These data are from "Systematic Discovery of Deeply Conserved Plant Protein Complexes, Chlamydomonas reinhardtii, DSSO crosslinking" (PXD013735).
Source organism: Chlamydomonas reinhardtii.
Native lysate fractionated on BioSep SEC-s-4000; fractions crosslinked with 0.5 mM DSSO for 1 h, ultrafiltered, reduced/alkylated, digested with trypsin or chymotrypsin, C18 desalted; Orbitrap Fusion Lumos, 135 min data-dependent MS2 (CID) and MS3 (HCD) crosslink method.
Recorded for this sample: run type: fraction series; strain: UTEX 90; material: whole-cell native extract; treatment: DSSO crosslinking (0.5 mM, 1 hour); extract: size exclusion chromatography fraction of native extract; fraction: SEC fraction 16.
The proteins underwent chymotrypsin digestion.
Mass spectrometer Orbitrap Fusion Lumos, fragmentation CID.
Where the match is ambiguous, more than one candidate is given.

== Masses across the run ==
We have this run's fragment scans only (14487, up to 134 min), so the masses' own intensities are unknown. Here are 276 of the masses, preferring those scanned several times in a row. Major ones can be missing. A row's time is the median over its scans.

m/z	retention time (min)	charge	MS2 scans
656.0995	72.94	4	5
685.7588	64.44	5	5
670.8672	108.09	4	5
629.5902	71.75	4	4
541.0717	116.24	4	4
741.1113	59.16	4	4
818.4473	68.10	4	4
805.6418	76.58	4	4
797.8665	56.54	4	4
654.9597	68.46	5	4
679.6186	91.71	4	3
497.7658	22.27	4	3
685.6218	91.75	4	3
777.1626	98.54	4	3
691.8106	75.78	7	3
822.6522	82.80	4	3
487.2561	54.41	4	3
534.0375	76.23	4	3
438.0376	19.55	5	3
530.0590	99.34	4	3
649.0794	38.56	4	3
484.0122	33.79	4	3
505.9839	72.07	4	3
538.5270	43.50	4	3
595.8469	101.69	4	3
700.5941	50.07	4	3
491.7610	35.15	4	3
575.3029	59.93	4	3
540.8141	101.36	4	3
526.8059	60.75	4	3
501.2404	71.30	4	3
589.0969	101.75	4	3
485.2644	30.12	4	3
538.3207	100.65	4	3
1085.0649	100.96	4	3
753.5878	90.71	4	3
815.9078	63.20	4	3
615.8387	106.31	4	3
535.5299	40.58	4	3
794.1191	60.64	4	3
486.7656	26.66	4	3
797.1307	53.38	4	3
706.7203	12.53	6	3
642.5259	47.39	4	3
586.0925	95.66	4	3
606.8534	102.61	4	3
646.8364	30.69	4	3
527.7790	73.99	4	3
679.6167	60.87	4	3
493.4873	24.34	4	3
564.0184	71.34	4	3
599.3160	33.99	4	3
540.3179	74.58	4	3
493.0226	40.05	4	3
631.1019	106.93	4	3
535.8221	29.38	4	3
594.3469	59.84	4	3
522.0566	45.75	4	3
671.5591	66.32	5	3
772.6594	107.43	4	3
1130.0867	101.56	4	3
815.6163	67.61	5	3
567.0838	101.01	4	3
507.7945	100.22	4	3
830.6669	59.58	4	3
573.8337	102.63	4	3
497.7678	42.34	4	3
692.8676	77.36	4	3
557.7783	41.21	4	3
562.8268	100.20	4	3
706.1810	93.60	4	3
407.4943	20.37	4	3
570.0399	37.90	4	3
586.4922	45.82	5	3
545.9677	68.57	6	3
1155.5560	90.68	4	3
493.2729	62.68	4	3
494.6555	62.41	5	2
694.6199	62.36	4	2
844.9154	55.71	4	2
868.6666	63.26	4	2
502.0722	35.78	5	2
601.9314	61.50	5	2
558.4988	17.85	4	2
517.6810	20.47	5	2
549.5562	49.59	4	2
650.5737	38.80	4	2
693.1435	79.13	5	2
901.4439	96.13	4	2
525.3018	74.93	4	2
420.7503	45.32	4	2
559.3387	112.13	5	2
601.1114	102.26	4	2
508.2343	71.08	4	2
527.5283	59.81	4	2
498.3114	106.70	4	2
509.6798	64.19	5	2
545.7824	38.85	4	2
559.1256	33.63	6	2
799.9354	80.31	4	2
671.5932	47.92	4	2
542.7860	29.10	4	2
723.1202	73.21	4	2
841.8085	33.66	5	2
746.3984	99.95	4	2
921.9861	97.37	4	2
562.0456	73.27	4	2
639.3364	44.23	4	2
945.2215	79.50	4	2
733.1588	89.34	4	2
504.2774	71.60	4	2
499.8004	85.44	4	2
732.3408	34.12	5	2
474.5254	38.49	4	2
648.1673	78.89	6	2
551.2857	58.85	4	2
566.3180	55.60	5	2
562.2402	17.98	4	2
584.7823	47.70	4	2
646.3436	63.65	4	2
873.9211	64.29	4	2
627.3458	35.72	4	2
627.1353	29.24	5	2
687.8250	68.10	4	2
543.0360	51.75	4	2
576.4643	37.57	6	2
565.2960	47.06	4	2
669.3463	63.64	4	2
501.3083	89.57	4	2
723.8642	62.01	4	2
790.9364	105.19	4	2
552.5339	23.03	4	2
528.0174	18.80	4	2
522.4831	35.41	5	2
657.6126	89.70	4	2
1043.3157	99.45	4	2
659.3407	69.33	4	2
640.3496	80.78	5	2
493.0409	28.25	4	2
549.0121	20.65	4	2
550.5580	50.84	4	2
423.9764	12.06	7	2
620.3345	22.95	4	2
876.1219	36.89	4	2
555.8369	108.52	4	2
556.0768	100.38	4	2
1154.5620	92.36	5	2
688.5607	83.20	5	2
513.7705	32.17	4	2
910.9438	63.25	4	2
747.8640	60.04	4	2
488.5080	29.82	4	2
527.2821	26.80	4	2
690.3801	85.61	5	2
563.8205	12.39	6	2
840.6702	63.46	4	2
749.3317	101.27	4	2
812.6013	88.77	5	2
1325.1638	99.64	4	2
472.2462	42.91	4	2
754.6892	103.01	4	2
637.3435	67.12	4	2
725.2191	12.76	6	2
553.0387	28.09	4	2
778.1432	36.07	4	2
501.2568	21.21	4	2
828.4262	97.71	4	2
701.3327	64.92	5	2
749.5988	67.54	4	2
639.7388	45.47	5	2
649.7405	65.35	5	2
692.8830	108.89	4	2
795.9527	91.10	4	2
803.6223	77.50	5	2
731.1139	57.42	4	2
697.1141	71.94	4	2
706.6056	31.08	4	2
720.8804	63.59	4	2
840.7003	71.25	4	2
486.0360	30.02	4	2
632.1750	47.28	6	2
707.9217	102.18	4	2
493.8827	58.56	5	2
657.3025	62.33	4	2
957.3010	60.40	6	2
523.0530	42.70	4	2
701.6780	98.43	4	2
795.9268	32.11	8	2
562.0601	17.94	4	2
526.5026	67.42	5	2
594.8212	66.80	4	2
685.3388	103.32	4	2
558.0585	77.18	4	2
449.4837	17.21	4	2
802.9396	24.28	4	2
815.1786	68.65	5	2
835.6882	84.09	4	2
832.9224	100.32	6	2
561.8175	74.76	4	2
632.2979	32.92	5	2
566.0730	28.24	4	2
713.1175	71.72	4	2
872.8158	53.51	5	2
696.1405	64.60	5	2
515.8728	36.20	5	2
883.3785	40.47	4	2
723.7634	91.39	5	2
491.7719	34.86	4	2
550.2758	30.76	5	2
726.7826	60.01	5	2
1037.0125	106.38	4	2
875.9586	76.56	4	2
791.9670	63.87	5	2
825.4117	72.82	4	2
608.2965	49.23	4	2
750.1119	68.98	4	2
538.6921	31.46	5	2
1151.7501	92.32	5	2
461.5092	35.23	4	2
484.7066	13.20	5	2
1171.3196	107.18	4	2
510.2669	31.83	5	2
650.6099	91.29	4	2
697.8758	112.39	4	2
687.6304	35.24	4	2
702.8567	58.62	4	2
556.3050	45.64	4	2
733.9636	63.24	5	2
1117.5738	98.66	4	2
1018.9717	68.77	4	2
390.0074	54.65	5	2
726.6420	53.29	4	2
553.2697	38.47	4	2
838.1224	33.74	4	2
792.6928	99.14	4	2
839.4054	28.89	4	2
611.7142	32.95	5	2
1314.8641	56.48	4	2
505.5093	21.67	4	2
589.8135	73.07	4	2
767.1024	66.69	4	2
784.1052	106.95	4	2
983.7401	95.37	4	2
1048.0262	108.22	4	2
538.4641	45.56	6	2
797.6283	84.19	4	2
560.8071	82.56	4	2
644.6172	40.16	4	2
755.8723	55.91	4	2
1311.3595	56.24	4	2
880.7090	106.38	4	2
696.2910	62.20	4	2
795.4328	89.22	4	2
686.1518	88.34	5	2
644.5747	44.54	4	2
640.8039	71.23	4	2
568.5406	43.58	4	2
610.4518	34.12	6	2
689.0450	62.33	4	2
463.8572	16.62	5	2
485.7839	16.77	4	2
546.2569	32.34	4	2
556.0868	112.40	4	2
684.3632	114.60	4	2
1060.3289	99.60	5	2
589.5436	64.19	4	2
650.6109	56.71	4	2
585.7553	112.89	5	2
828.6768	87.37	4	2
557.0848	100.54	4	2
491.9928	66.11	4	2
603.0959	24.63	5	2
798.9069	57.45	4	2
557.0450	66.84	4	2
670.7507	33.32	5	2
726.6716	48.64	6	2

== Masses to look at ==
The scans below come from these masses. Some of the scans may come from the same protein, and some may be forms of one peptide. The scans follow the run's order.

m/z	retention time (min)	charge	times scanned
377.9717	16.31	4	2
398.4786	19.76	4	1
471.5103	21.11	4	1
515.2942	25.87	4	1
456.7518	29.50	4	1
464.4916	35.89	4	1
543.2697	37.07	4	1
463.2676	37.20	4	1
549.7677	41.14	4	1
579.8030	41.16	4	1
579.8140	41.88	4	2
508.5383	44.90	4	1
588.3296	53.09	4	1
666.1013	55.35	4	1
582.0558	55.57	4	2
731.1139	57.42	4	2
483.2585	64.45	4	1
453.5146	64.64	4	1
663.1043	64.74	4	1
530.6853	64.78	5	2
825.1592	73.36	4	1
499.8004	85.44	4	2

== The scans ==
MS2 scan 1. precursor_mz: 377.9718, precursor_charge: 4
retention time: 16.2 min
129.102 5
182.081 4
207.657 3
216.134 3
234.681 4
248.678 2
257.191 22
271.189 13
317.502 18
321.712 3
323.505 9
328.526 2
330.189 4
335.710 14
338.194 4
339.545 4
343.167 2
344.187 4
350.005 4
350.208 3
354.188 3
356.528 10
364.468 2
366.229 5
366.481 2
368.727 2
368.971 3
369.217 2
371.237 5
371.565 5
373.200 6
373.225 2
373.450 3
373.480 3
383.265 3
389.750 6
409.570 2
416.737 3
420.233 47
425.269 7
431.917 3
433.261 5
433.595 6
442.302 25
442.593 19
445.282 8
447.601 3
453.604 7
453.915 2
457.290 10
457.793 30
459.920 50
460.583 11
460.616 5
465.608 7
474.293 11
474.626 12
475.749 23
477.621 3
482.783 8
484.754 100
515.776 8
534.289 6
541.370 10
Interpretation: SKLLVEGSNRRIH (prob. 90%)
What each peak is: 216.134 (b_2), 271.189 (b_5(2+)), 323.505 (y_8(3+)), 335.710 (b_6(2+)), 356.528 (y_9(3+)), 420.233 (y_7(2+)), 431.917 (y_11(3+)), 442.302 (b_4), 475.749 (y_8-H2O(2+)), 484.754 (y_8(2+)), 534.289 (y_9(2+)), 541.370 (b_5)

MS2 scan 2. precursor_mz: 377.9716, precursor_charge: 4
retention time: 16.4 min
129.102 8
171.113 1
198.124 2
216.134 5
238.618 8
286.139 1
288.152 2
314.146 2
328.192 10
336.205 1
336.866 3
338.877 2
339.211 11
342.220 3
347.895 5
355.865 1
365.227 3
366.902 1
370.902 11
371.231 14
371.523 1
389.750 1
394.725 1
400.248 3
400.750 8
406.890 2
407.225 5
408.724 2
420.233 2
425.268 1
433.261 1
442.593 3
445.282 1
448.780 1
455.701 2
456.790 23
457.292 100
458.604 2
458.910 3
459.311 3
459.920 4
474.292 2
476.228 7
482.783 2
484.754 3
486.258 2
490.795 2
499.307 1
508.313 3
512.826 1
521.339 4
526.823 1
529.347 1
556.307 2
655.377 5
Same precursor as scan 1 and at about the same time. Recurring here: that scan's b_2, y_7(2+) and y_8(2+).
Interpretation: SKLLVEGSNRRIH (prob. 70%)
What each peak is: 198.124 (b_2-H2O), 216.134 (b_2), 420.233 (y_7(2+)), 425.268 (y_3), 484.754 (y_8(2+))

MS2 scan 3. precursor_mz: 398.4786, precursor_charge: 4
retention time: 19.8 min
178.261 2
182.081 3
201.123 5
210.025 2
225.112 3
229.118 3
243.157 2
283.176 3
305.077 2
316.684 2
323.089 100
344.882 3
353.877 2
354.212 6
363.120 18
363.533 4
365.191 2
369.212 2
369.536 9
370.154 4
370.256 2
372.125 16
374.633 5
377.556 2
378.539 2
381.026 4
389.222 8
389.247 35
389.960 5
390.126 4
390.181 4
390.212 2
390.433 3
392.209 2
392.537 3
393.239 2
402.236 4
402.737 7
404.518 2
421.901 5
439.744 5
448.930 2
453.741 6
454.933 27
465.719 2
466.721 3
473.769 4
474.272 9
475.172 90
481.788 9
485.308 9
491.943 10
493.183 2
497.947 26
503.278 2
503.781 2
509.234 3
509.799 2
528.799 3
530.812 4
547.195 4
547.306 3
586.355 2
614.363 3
Interpretation: VESVRPTHVTPQKL (prob. 65%)
What each peak is: 201.123 (a_2), 229.118 (b_2), 243.157 (y_4(2+)), 369.536 (b_10(3+)), 402.737 (y_7-H2O(2+)), 453.741 (b_8(2+)), 454.933 (y_12(3+)), 485.308 (y_4), 497.947 (y_13(3+)), 503.278 (b_9(2+)), 503.781 (b_9(2+) iso1), 586.355 (y_5)

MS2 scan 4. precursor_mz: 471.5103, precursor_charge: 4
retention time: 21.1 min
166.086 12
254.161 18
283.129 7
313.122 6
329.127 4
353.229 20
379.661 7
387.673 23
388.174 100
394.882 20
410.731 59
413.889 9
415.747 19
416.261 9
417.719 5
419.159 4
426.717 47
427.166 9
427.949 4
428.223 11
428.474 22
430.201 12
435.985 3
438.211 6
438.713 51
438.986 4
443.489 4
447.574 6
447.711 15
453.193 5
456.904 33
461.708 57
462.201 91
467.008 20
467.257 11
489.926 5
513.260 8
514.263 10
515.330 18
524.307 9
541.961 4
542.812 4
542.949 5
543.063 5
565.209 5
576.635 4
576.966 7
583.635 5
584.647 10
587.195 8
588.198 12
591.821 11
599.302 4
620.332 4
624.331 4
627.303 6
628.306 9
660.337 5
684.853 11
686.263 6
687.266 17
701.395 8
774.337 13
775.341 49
Interpretation: RVRREELGGEGEVRQL (prob. 90%)
What each peak is: 394.882 (b_10(3+)), 413.889 (b_11(3+)), 416.261 (y_3), 456.904 (b_12(3+)), 467.008 (precursor-H2O(4+)), 467.257 (precursor-NH3(4+)), 489.926 (b_13(3+)), 515.330 (y_4), 541.961 (b_14(3+)), 584.647 (b_15(3+)), 591.821 (b_10(2+)), 620.332 (b_11(2+)), 684.853 (b_12(2+)), 701.395 (y_6)

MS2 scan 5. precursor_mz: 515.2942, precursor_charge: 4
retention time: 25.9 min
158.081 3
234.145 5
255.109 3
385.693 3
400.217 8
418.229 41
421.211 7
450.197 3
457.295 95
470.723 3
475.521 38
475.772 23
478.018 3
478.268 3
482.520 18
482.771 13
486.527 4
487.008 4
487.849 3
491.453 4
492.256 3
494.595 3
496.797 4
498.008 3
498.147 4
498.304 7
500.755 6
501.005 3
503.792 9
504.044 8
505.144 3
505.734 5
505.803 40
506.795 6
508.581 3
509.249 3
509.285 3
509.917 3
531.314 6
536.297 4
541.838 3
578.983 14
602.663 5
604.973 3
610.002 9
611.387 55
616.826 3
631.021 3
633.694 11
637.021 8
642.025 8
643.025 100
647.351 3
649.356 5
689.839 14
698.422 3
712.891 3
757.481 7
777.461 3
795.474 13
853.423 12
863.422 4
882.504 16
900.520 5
Interpretation: SDRILIKGAKAEDKTSGGVL (prob. 60%)
What each peak is: 541.838 (b_10(2+)), 610.002 (b_18(3+)), 616.826 (y_13(2+)), 643.025 (b_19(3+)), 698.422 (b_6)

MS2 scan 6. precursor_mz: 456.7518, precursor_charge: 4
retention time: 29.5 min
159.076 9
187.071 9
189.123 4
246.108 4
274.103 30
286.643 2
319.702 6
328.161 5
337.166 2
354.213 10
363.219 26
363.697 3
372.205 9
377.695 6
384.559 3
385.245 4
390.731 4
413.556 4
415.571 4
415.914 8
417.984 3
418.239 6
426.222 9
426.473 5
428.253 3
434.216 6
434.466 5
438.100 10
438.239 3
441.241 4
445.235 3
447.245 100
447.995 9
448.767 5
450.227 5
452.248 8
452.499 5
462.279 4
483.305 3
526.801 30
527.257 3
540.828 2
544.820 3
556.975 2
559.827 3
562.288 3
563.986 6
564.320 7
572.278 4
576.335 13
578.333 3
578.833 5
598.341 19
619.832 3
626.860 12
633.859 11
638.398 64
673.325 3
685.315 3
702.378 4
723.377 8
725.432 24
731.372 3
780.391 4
Interpretation: AGRGTETVEQITRRLH (prob. 90%)
What each peak is: 286.643 (b_6(2+)), 328.161 (b_7-H2O(2+)), 337.166 (b_7(2+)), 377.695 (b_8-H2O(2+)), 384.559 (y_9(3+)), 418.239 (y_10(3+)), 452.248 (precursor-H2O(4+)), 452.499 (precursor-H2O(4+) iso1), 462.279 (y_7(2+)), 526.801 (y_8(2+)), 556.975 (b_15(3+)), 572.278 (b_6), 576.335 (y_9(2+)), 626.860 (y_10(2+)), 673.325 (b_7)

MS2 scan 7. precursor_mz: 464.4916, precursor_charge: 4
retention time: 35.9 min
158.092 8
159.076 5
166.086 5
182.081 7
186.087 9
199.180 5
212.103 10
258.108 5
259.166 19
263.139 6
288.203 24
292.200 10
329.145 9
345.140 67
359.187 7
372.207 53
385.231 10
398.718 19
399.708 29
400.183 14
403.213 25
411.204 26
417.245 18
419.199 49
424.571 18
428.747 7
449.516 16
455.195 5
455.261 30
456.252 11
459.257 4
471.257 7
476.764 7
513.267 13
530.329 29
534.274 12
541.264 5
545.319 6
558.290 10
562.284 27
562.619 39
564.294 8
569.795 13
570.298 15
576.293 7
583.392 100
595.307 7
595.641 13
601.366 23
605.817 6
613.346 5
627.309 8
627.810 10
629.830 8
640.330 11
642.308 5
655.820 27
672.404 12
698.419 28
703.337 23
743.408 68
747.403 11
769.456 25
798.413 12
Interpretation: AVRAFGDADATRKATSAF (prob. 90%)
What each peak is: 166.086 (y_1), 359.187 (b_7(2+)), 476.764 (y_9(2+)), 534.274 (y_10(2+)), 545.319 (b_5), 562.284 (y_16(3+)), 562.619 (y_16(3+) iso1), 569.795 (y_11(2+)), 570.298 (y_11(2+) iso1), 595.307 (y_17(3+)), 595.641 (y_17(3+) iso1), 627.309 (y_12(2+)), 627.810 (y_12(2+) iso1), 655.820 (y_13(2+))

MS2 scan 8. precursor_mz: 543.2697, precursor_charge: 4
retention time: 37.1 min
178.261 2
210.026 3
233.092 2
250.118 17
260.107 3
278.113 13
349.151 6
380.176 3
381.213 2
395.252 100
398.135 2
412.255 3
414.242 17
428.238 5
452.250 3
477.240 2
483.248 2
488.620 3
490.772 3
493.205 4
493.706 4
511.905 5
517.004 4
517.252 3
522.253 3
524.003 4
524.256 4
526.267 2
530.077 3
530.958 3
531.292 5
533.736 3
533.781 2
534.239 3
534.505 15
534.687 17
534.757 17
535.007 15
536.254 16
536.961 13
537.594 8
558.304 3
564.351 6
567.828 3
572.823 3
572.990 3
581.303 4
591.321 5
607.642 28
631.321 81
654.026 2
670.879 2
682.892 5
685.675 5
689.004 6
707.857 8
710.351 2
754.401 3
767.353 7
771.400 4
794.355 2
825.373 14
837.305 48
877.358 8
Interpretation: NYAPSGRNKC[+57.0215]FPPDLAAKY as its M+1 isotope (prob. 65%)
What each peak is: 250.118 (a_2), 278.113 (b_2), 349.151 (b_3), 381.213 (y_3), 452.250 (y_4), 607.642 (y_16(3+)), 631.321 (y_17(3+)), 685.675 (y_18(3+)), 794.355 (b_14-NH3(2+))

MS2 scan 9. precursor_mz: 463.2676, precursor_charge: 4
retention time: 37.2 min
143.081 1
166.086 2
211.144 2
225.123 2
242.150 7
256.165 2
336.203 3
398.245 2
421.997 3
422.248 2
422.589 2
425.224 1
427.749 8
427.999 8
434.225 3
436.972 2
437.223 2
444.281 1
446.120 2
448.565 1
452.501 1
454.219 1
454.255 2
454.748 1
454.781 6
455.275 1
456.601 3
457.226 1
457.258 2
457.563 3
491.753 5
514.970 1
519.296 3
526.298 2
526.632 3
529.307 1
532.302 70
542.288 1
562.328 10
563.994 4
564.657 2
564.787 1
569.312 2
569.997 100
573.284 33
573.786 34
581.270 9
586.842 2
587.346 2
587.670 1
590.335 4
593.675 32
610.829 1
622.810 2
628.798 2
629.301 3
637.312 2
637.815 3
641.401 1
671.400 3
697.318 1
Interpretation: AALPRTGGRLADHRIVF (prob. 90%)
What each peak is: 143.081 (b_2), 166.086 (y_1), 211.144 (int. LP), 256.165 (b_3), 336.203 (y_5(2+)), 427.749 (y_15(4+)), 427.999 (y_15(4+) iso1), 529.307 (b_15(3+)), 532.302 (y_14(3+)), 562.328 (b_16(3+)), 569.997 (y_15(3+)), 590.335 (b_12(2+)), 593.675 (y_16(3+)), 671.400 (y_5)

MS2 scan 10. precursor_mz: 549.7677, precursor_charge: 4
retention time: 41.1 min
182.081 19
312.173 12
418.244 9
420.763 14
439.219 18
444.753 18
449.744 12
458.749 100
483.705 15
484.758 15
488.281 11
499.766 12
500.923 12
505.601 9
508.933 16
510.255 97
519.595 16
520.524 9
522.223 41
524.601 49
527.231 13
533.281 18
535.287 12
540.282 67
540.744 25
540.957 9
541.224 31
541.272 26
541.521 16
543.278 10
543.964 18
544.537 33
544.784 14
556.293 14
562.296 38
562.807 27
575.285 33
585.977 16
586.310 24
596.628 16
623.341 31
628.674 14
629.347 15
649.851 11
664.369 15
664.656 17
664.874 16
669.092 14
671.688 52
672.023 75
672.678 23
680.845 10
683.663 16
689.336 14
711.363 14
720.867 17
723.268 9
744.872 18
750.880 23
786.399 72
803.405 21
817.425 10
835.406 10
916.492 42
Interpretation: FGGFGGGQQEEEVRKGHTIY (prob. 90%)
What each peak is: 182.081 (y_1), 596.628 (y_16(3+)), 664.656 (y_18(3+)), 680.845 (y_11(2+)), 683.663 (y_19(3+)), 744.872 (y_12(2+))

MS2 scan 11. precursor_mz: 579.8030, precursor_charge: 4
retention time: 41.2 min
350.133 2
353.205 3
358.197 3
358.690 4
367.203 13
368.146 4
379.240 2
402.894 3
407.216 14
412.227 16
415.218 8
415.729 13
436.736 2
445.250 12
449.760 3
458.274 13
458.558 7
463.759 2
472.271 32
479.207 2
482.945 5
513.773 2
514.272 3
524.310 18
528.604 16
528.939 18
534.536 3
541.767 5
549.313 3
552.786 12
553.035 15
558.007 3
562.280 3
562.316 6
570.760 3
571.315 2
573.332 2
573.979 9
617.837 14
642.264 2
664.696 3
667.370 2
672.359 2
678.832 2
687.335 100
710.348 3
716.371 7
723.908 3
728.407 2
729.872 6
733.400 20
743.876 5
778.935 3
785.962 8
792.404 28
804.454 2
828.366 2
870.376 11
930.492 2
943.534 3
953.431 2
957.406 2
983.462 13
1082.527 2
Interpretation: KRVYGEPIPGHVLC[+57.0215]ERVGSY (prob. 90%)
What each peak is: 350.133 (int. YGE), 358.197 (b_6-H2O(2+)), 358.690 (b_6-NH3(2+)), 367.203 (b_6(2+)), 407.216 (b_7-NH3(2+)), 412.227 (b_11(3+)), 415.729 (b_7(2+)), 445.250 (b_12(3+)), 458.558 (y_12(3+)), 463.759 (b_8-NH3(2+)), 472.271 (b_8(2+)), 482.945 (b_13(3+)), 528.604 (y_14(3+)), 528.939 (y_14(3+) iso1), 541.767 (y_9(2+)), 549.313 (b_10(2+)), 617.837 (b_11(2+)), 667.370 (b_12(2+)), 687.335 (y_12(2+)), 710.348 (y_6), 716.371 (b_6-NH3), 723.908 (b_13(2+)), 733.400 (b_6), 743.876 (y_13(2+)), 792.404 (y_14(2+)), 870.376 (y_7), 943.534 (b_8), 983.462 (y_8), 1082.527 (y_9)

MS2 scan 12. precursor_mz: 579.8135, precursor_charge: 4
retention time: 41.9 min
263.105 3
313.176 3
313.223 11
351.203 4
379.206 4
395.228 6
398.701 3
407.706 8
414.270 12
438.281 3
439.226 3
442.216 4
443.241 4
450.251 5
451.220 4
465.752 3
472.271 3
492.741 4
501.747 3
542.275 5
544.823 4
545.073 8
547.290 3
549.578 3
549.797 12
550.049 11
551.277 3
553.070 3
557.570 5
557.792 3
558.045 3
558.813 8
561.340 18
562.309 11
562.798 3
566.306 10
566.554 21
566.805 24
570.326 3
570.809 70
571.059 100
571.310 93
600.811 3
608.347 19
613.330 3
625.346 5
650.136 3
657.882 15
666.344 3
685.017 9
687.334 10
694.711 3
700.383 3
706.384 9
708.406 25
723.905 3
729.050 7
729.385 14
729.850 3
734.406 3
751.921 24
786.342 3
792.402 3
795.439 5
Interpretation: AQKAVDNSSTVVGLRC[+57.0215]KDGVVL (prob. 90%)
What each peak is: 398.701 (b_8-H2O(2+)), 407.706 (b_8(2+)), 442.216 (b_9-H2O(2+)), 451.220 (b_9(2+)), 492.741 (b_10-H2O(2+)), 501.747 (b_10(2+)), 542.275 (b_11-H2O(2+)), 551.277 (b_11(2+)), 558.813 (y_10(2+)), 600.811 (b_12(2+)), 608.347 (y_11(2+)), 613.330 (b_6), 657.882 (y_12(2+)), 706.384 (y_20(3+)), 708.406 (y_13(2+)), 729.050 (b_21(3+)), 729.385 (b_21(3+) iso1), 751.921 (y_14(2+)), 795.439 (y_15(2+))

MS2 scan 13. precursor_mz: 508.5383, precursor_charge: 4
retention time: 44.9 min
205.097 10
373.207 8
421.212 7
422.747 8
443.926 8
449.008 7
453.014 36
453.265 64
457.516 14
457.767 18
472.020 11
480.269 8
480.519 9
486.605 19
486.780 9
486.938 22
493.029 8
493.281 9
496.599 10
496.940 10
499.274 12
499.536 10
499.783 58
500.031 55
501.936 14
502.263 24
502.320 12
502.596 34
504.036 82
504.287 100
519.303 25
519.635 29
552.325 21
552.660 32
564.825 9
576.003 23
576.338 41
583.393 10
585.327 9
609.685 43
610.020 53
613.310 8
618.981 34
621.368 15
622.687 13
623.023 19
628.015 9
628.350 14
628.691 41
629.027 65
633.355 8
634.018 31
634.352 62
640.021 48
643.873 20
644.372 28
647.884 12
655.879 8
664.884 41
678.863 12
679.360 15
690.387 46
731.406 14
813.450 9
Interpretation: FGTAVGKARQAAKNEIEKL (prob. 90%)
What each peak is: 205.097 (b_2), 373.207 (y_6(2+)), 457.516 (y_17(4+)), 457.767 (y_17(4+) iso1), 499.783 (b_10-H2O(2+)), 502.320 (y_4), 504.036 (precursor-H2O(4+)), 504.287 (precursor-NH3(4+)), 519.303 (y_14(3+)), 519.635 (y_14(3+) iso1), 552.325 (y_15(3+)), 552.660 (y_15(3+) iso1), 576.003 (y_16(3+)), 576.338 (y_16(3+) iso1), 609.685 (y_17(3+)), 610.020 (y_17(3+) iso1), 628.691 (y_18(3+)), 629.027 (y_18(3+) iso1), 634.018 (b_18(3+)), 634.352 (b_18(3+) iso1), 643.873 (b_13(2+)), 644.372 (b_13(2+) iso1), 813.450 (b_16-NH3(2+))

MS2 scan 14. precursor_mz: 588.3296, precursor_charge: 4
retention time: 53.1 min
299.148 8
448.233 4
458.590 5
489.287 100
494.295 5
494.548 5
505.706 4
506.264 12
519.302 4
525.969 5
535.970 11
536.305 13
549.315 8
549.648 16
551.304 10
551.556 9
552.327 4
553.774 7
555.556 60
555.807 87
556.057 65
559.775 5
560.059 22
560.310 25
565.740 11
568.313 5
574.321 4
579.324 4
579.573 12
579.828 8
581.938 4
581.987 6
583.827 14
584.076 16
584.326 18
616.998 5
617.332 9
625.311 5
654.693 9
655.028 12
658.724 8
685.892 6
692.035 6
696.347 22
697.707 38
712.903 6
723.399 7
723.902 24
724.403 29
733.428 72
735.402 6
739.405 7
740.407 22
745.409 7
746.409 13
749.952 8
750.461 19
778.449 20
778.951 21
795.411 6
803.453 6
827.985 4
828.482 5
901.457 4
Against scan 13, the neutral mass is about 319.17 Da heavier. The peaks in common include scan 13's y_14(3+) and y_15(3+). Shifted by that mass, divided by the ion's charge: that scan's b_13(2+) to 803.453 (b_15(2+) here), b_18(3+) to 740.407 (b_20(3+) here).
Interpretation: RYFGTAVGKARQAAKNEIEKL (prob. 99%)
What each peak is: 519.302 (y_14(3+)), 535.970 (b_15(3+)), 536.305 (b_15(3+) iso1), 552.327 (y_15(3+)), 583.827 (precursor-H2O(4+)), 584.076 (precursor-NH3(4+)), 584.326 (precursor-NH3(4+) iso1), 616.998 (b_17(3+)), 617.332 (b_17(3+) iso1), 625.311 (b_5), 654.693 (b_18(3+)), 655.028 (b_18(3+) iso1), 685.892 (y_12(2+)), 696.347 (b_6), 697.707 (b_19(3+)), 739.405 (b_14(2+)), 740.407 (b_20(3+)), 745.409 (y_6), 778.449 (y_14(2+)), 778.951 (y_14(2+) iso1), 795.411 (b_7), 803.453 (b_15(2+)), 827.985 (y_15(2+)), 828.482 (y_15(2+) iso1)

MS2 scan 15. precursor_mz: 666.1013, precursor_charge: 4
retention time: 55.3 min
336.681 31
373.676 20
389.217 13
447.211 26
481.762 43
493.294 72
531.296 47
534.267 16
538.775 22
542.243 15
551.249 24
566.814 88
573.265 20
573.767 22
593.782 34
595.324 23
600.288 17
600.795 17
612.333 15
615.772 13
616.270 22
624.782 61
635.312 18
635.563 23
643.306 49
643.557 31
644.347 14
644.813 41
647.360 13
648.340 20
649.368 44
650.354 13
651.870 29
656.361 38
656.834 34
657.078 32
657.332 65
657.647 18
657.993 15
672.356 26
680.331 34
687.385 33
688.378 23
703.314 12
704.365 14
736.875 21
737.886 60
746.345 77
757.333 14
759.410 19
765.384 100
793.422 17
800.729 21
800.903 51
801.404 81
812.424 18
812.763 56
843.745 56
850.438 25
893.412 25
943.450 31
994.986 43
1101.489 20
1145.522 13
Interpretation: NIDRHVGVAVAGLAPDGRM[+15.9949]VANRAW (prob. 90%)
What each peak is: 481.762 (b_9(2+)), 531.296 (b_10(2+)), 534.267 (y_15(3+)), 538.775 (y_9(2+)), 566.814 (b_11(2+)), 595.324 (b_12(2+)), 600.288 (y_5-NH3), 644.813 (y_11(2+)), 651.870 (b_13(2+)), 680.331 (y_12(2+)), 687.385 (b_14(2+)), 736.875 (y_13(2+)), 765.384 (y_14(2+)), 793.422 (b_16(2+)), 800.903 (y_15(2+)), 801.404 (y_15(2+) iso1), 850.438 (y_16(2+))

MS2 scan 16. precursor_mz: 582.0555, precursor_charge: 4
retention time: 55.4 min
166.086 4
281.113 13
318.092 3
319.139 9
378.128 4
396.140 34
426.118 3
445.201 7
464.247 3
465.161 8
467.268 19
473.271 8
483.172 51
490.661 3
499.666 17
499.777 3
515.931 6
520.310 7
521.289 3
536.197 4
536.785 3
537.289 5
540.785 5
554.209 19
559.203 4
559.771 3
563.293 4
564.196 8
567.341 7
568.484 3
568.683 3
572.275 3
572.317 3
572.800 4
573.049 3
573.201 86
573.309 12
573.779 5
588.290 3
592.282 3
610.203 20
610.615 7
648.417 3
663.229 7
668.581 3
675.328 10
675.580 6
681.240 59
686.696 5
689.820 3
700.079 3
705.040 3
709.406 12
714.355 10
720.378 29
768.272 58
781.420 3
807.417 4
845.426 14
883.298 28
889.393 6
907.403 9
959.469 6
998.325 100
Interpretation: VRLREHALGGAVSAPAEVEDTF as its M+1 isotope (prob. 60%)
What each peak is: 166.086 (y_1), 473.271 (b_14(3+)), 572.317 (b_17(3+)), 686.696 (b_20(3+)), 709.406 (b_14(2+)), 720.378 (b_21(3+)), 889.393 (y_8-H2O), 907.403 (y_8)

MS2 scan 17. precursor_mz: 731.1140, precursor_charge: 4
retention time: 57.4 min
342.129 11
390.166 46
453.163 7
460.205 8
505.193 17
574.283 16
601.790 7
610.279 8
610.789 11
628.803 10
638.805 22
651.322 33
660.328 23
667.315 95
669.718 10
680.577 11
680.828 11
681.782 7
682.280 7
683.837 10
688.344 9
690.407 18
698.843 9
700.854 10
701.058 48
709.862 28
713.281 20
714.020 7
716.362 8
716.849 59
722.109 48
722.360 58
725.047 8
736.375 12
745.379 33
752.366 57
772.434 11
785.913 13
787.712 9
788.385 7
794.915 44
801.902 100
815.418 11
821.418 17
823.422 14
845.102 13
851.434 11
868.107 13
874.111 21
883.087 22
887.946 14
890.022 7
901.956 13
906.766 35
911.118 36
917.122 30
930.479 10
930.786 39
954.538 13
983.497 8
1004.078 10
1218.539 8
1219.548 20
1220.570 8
Interpretation: ATESAEKPTFGTVVAVGEGREDEETKAL (prob. 99%)
What each peak is: 460.205 (b_5), 574.283 (y_10(2+)), 601.790 (b_12-H2O(2+)), 610.789 (b_12(2+)), 638.805 (y_11(2+)), 651.322 (b_13-H2O(2+)), 660.328 (b_13(2+)), 667.315 (y_12(2+)), 700.854 (b_14-H2O(2+)), 709.862 (b_14(2+)), 716.849 (y_13(2+)), 736.375 (b_15-H2O(2+)), 745.379 (b_15(2+)), 752.366 (y_14(2+)), 785.913 (b_16-H2O(2+)), 787.712 (b_23(3+)), 794.915 (b_16(2+)), 801.902 (y_15(2+)), 821.418 (y_23(3+)), 823.422 (b_17(2+)), 845.102 (y_24(3+)), 851.434 (y_16(2+)), 874.111 (y_25(3+)), 887.946 (b_18(2+)), 901.956 (y_17(2+)), 917.122 (y_26(3+)), 930.479 (y_18(2+)), 930.786 (b_27(3+)), 1220.570 (b_12)

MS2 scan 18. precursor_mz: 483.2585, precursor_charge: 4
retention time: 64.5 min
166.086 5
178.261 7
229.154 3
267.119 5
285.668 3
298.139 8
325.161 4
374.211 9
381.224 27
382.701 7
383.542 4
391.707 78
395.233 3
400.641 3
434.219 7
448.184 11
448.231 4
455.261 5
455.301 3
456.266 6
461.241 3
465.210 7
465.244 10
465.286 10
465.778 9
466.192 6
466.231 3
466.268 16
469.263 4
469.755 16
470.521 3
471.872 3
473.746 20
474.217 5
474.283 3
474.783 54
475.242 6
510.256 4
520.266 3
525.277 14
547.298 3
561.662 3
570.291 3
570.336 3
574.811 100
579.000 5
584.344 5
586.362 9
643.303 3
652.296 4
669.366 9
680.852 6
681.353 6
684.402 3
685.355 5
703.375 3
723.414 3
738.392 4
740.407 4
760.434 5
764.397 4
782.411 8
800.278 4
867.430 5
Interpretation: GRPVDPVRDGVPDYLKF (prob. 90%)
What each peak is: 166.086 (y_1), 285.668 (y_4(2+)), 382.701 (y_6-H2O(2+)), 383.542 (b_11(3+)), 391.707 (y_6(2+)), 461.241 (y_8-NH3(2+)), 469.755 (y_8(2+)), 525.277 (b_5), 570.336 (y_4), 574.811 (b_11(2+)), 680.852 (b_13(2+)), 681.353 (b_13(2+) iso1), 685.355 (y_5), 703.375 (y_12(2+)), 764.397 (y_6-H2O), 782.411 (y_6)

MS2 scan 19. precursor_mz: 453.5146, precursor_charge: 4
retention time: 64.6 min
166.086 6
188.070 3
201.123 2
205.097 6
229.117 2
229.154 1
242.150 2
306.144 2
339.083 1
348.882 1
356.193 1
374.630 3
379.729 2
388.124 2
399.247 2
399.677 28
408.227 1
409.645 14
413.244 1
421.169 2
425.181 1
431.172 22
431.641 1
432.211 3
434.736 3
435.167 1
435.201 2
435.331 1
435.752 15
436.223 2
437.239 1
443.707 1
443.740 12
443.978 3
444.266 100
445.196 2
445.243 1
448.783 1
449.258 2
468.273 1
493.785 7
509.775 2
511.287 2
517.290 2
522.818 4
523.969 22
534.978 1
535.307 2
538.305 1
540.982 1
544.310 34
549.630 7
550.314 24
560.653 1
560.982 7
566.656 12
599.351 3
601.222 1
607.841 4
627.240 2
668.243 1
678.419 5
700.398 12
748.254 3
Interpretation: LQNLKDLVEAERAAKL (prob. 90%)
What each peak is: 242.150 (b_2), 356.193 (b_3), 379.729 (y_7(2+)), 413.244 (b_7(2+)), 449.258 (precursor-NH3(4+)), 493.785 (y_9(2+)), 523.969 (y_14(3+)), 560.653 (b_15(3+)), 566.656 (y_15(3+)), 607.841 (y_11(2+))

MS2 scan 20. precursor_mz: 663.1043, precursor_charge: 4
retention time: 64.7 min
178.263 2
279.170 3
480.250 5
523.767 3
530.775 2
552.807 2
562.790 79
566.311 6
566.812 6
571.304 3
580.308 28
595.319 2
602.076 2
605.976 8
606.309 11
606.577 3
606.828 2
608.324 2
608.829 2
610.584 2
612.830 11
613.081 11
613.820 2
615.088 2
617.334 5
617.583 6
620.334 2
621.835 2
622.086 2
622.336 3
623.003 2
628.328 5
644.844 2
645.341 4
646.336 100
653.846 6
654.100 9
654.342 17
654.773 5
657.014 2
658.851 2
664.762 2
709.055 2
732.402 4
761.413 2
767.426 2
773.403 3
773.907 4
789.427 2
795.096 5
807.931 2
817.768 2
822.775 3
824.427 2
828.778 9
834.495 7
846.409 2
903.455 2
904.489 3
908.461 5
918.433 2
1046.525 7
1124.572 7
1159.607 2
Interpretation: IIRSINHPEEVQETVHKLASTTF (prob. 99%)
What each peak is: 552.807 (y_10(2+)), 595.319 (b_10(2+)), 605.976 (y_16(3+)), 606.309 (y_16(3+) iso1), 608.324 (y_11-H2O(2+)), 608.829 (y_11-H2O(2+) iso1), 628.328 (b_16(3+)), 658.851 (precursor-NH3(4+)), 732.402 (b_19(3+)), 761.413 (b_20(3+)), 767.426 (y_7), 773.403 (b_13(2+)), 773.907 (b_13(2+) iso1), 795.096 (b_21(3+)), 828.778 (b_22(3+)), 834.495 (b_7), 904.489 (y_8), 908.461 (y_16(2+))

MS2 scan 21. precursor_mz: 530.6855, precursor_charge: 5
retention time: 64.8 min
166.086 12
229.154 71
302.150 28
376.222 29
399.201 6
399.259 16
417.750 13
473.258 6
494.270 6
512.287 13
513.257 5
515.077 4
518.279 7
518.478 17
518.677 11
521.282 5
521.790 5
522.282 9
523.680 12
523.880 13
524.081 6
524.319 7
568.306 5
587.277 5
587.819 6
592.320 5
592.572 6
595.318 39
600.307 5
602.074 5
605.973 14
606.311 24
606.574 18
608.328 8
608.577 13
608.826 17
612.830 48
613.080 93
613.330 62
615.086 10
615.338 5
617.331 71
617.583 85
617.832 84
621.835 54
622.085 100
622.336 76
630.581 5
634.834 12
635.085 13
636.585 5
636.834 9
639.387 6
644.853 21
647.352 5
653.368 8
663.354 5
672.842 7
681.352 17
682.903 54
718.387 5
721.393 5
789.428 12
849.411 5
Interpretation: IIRSINHPEEVQETVHKLASTTF (prob. 60%)
What each peak is: 166.086 (y_1), 417.750 (b_7(2+)), 521.790 (b_9-H2O(2+)), 522.282 (b_9-NH3(2+)), 595.318 (b_10(2+)), 605.973 (y_16(3+)), 606.311 (y_16(3+) iso1), 608.328 (y_11-H2O(2+)), 617.331 (y_11(2+)), 617.832 (y_11(2+) iso1), 644.853 (b_11(2+)), 672.842 (y_12-NH3(2+)), 681.352 (y_12(2+))

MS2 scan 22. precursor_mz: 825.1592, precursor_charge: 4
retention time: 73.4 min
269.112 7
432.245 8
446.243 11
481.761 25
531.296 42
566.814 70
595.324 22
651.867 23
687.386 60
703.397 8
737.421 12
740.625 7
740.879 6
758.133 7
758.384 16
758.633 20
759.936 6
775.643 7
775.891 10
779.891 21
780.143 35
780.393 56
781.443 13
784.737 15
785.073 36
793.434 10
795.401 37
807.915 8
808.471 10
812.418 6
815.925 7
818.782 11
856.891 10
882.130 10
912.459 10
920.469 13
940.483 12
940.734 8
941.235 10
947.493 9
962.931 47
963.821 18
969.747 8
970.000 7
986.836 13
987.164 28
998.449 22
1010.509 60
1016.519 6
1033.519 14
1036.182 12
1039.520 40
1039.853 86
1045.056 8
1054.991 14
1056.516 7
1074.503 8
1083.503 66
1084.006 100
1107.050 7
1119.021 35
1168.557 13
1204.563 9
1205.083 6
Compared with scan 15, the neutral mass is about 636.23 Da heavier. Shared peaks include scan 15's b_9(2+), b_10(2+), b_11(2+), b_12(2+), b_13(2+) and b_14(2+). Moved by the same mass, divided by the ion's charge: that scan's y_9(2+) to 856.891 (y_15(2+) here), y_11(2+) to 962.931 (y_17(2+) here), y_12(2+) to 998.449 (y_18(2+) here), y_13(2+) to 1054.991 (y_19(2+) here), y_14(2+) to 1083.503 (y_20(2+) here).
Interpretation: NIDRHVGVAVAGLAPDGRM[+15.9949]VANRAWDEAASY (prob. 85%)
What each peak is: 269.112 (y_2), 446.243 (b_8(2+)), 481.761 (b_9(2+)), 531.296 (b_10(2+)), 566.814 (b_11(2+)), 595.324 (b_12(2+)), 651.867 (b_13(2+)), 687.386 (b_14(2+)), 856.891 (y_15(2+)), 962.931 (y_17(2+)), 986.836 (b_28(3+)), 987.164 (b_28(3+) iso1), 998.449 (y_18(2+)), 1010.509 (b_29(3+)), 1039.520 (b_30(3+)), 1039.853 (b_30(3+) iso1), 1054.991 (y_19(2+)), 1074.503 (y_20-H2O(2+)), 1083.503 (y_20(2+)), 1084.006 (y_20(2+) iso1), 1119.021 (y_21(2+)), 1168.557 (y_22(2+))

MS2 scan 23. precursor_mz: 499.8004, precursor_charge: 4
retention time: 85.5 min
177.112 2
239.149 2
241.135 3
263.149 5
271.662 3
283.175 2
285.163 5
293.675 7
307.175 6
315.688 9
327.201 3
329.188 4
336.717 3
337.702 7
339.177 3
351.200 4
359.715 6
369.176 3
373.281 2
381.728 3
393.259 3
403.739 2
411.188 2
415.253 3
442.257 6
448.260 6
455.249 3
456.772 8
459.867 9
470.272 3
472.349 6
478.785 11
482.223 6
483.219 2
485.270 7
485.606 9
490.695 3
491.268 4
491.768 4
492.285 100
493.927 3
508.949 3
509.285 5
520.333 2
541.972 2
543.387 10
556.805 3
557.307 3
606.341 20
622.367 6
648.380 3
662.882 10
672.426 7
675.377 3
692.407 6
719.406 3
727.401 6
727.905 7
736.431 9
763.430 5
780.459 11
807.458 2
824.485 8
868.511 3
Interpretation: KLNELSAREAVIEAVKIL (prob. 99%)
What each peak is: 336.717 (y_6(2+)), 373.281 (y_3), 393.259 (y_7(2+)), 442.257 (b_12(3+)), 472.349 (y_4), 485.270 (b_4), 508.949 (b_14(3+)), 509.285 (b_14(3+) iso1), 541.972 (b_15(3+)), 543.387 (y_5), 556.805 (b_10(2+)), 557.307 (b_10(2+) iso1), 606.341 (b_11(2+)), 622.367 (b_17(3+)), 662.882 (b_12(2+)), 672.426 (y_6), 727.401 (b_13(2+)), 727.905 (b_13(2+) iso1)

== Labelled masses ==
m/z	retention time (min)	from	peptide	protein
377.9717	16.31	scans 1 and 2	SKLLVEGSNRRIH	Proteasome subunit alpha type-3 (A8HP17)
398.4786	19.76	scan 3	VESVRPTHVTPQKL (uncertain)	AOX1, if the peptide is right
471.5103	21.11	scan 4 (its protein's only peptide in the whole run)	RVRREELGGEGEVRQL	V-SNARE coiled-coil homology domain-containing protein (A0A2K3D5P0) (rests on one peptide)
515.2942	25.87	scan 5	SDRILIKGAKAEDKTSGGVL (uncertain)	20 kDa chaperonin, chloroplastic (A0A2K3DG79), if the peptide is right
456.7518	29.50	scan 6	AGRGTETVEQITRRLH	Guanylate kinase 1 (A0A2K3DEF1)
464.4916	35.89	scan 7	AVRAFGDADATRKATSAF	Guanylate kinase 1 (A0A2K3DEF1)
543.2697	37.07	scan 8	NYAPSGRNKC[+57.0215]FPPDLAAKY as its M+1 isotope (uncertain)	FOX1, if the peptide is right
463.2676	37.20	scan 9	AALPRTGGRLADHRIVF	Uncharacterized protein (A8HYN3)
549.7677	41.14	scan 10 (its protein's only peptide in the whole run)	FGGFGGGQQEEEVRKGHTIY	Uncharacterized protein (A8I6Y0) (rests on one peptide)
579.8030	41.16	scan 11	KRVYGEPIPGHVLC[+57.0215]ERVGSY	Proteasome subunit alpha type-3 (A8HP17)
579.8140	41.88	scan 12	AQKAVDNSSTVVGLRC[+57.0215]KDGVVL	Proteasome subunit alpha type-3 (A8HP17)
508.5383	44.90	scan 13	FGTAVGKARQAAKNEIEKL	Proteasome subunit alpha type-3 (A8HP17)
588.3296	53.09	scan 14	RYFGTAVGKARQAAKNEIEKL	Proteasome subunit alpha type-3 (A8HP17)
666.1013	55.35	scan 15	NIDRHVGVAVAGLAPDGRM[+15.9949]VANRAW	Proteasome subunit alpha type-3 (A8HP17)
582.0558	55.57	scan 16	VRLREHALGGAVSAPAEVEDTF as its M+1 isotope (uncertain)	Uncharacterized protein (A0A2K3CS95), if the peptide is right
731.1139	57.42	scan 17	ATESAEKPTFGTVVAVGEGREDEETKAL	20 kDa chaperonin, chloroplastic (A0A2K3DG79)
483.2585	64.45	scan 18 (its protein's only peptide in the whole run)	GRPVDPVRDGVPDYLKF	Uncharacterized protein (A0A2K3DGY3) (rests on one peptide)
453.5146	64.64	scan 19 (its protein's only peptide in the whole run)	LQNLKDLVEAERAAKL	DRC11 (rests on one peptide)
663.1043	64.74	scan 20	IIRSINHPEEVQETVHKLASTTF	Elongation factor 3 (A8ISZ1)
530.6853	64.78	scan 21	IIRSINHPEEVQETVHKLASTTF (uncertain)	Elongation factor 3 (A8ISZ1), if the peptide is right
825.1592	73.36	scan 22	NIDRHVGVAVAGLAPDGRM[+15.9949]VANRAWDEAASY	Proteasome subunit alpha type-3 (A8HP17)
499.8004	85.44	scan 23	KLNELSAREAVIEAVKIL	Proteasome subunit alpha type-3 (A8HP17)

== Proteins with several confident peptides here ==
- Scans 1, 11, 12, 13, 14, 15, 22 and 23: 8 peptides of Proteasome subunit alpha type-3 (CHLRE_14g619550v5, A8HP17). These scans cover residues 27-48, 56-119 and 159-197 of its 249 residues. Scan 2 may belong here too.
- Scans 6 and 7: 2 peptides of Guanylate kinase 1 (CHLRE_09g394102v5, A0A2K3DEF1). These scans cover residues 175-190 and 539-556 of its 592 residues.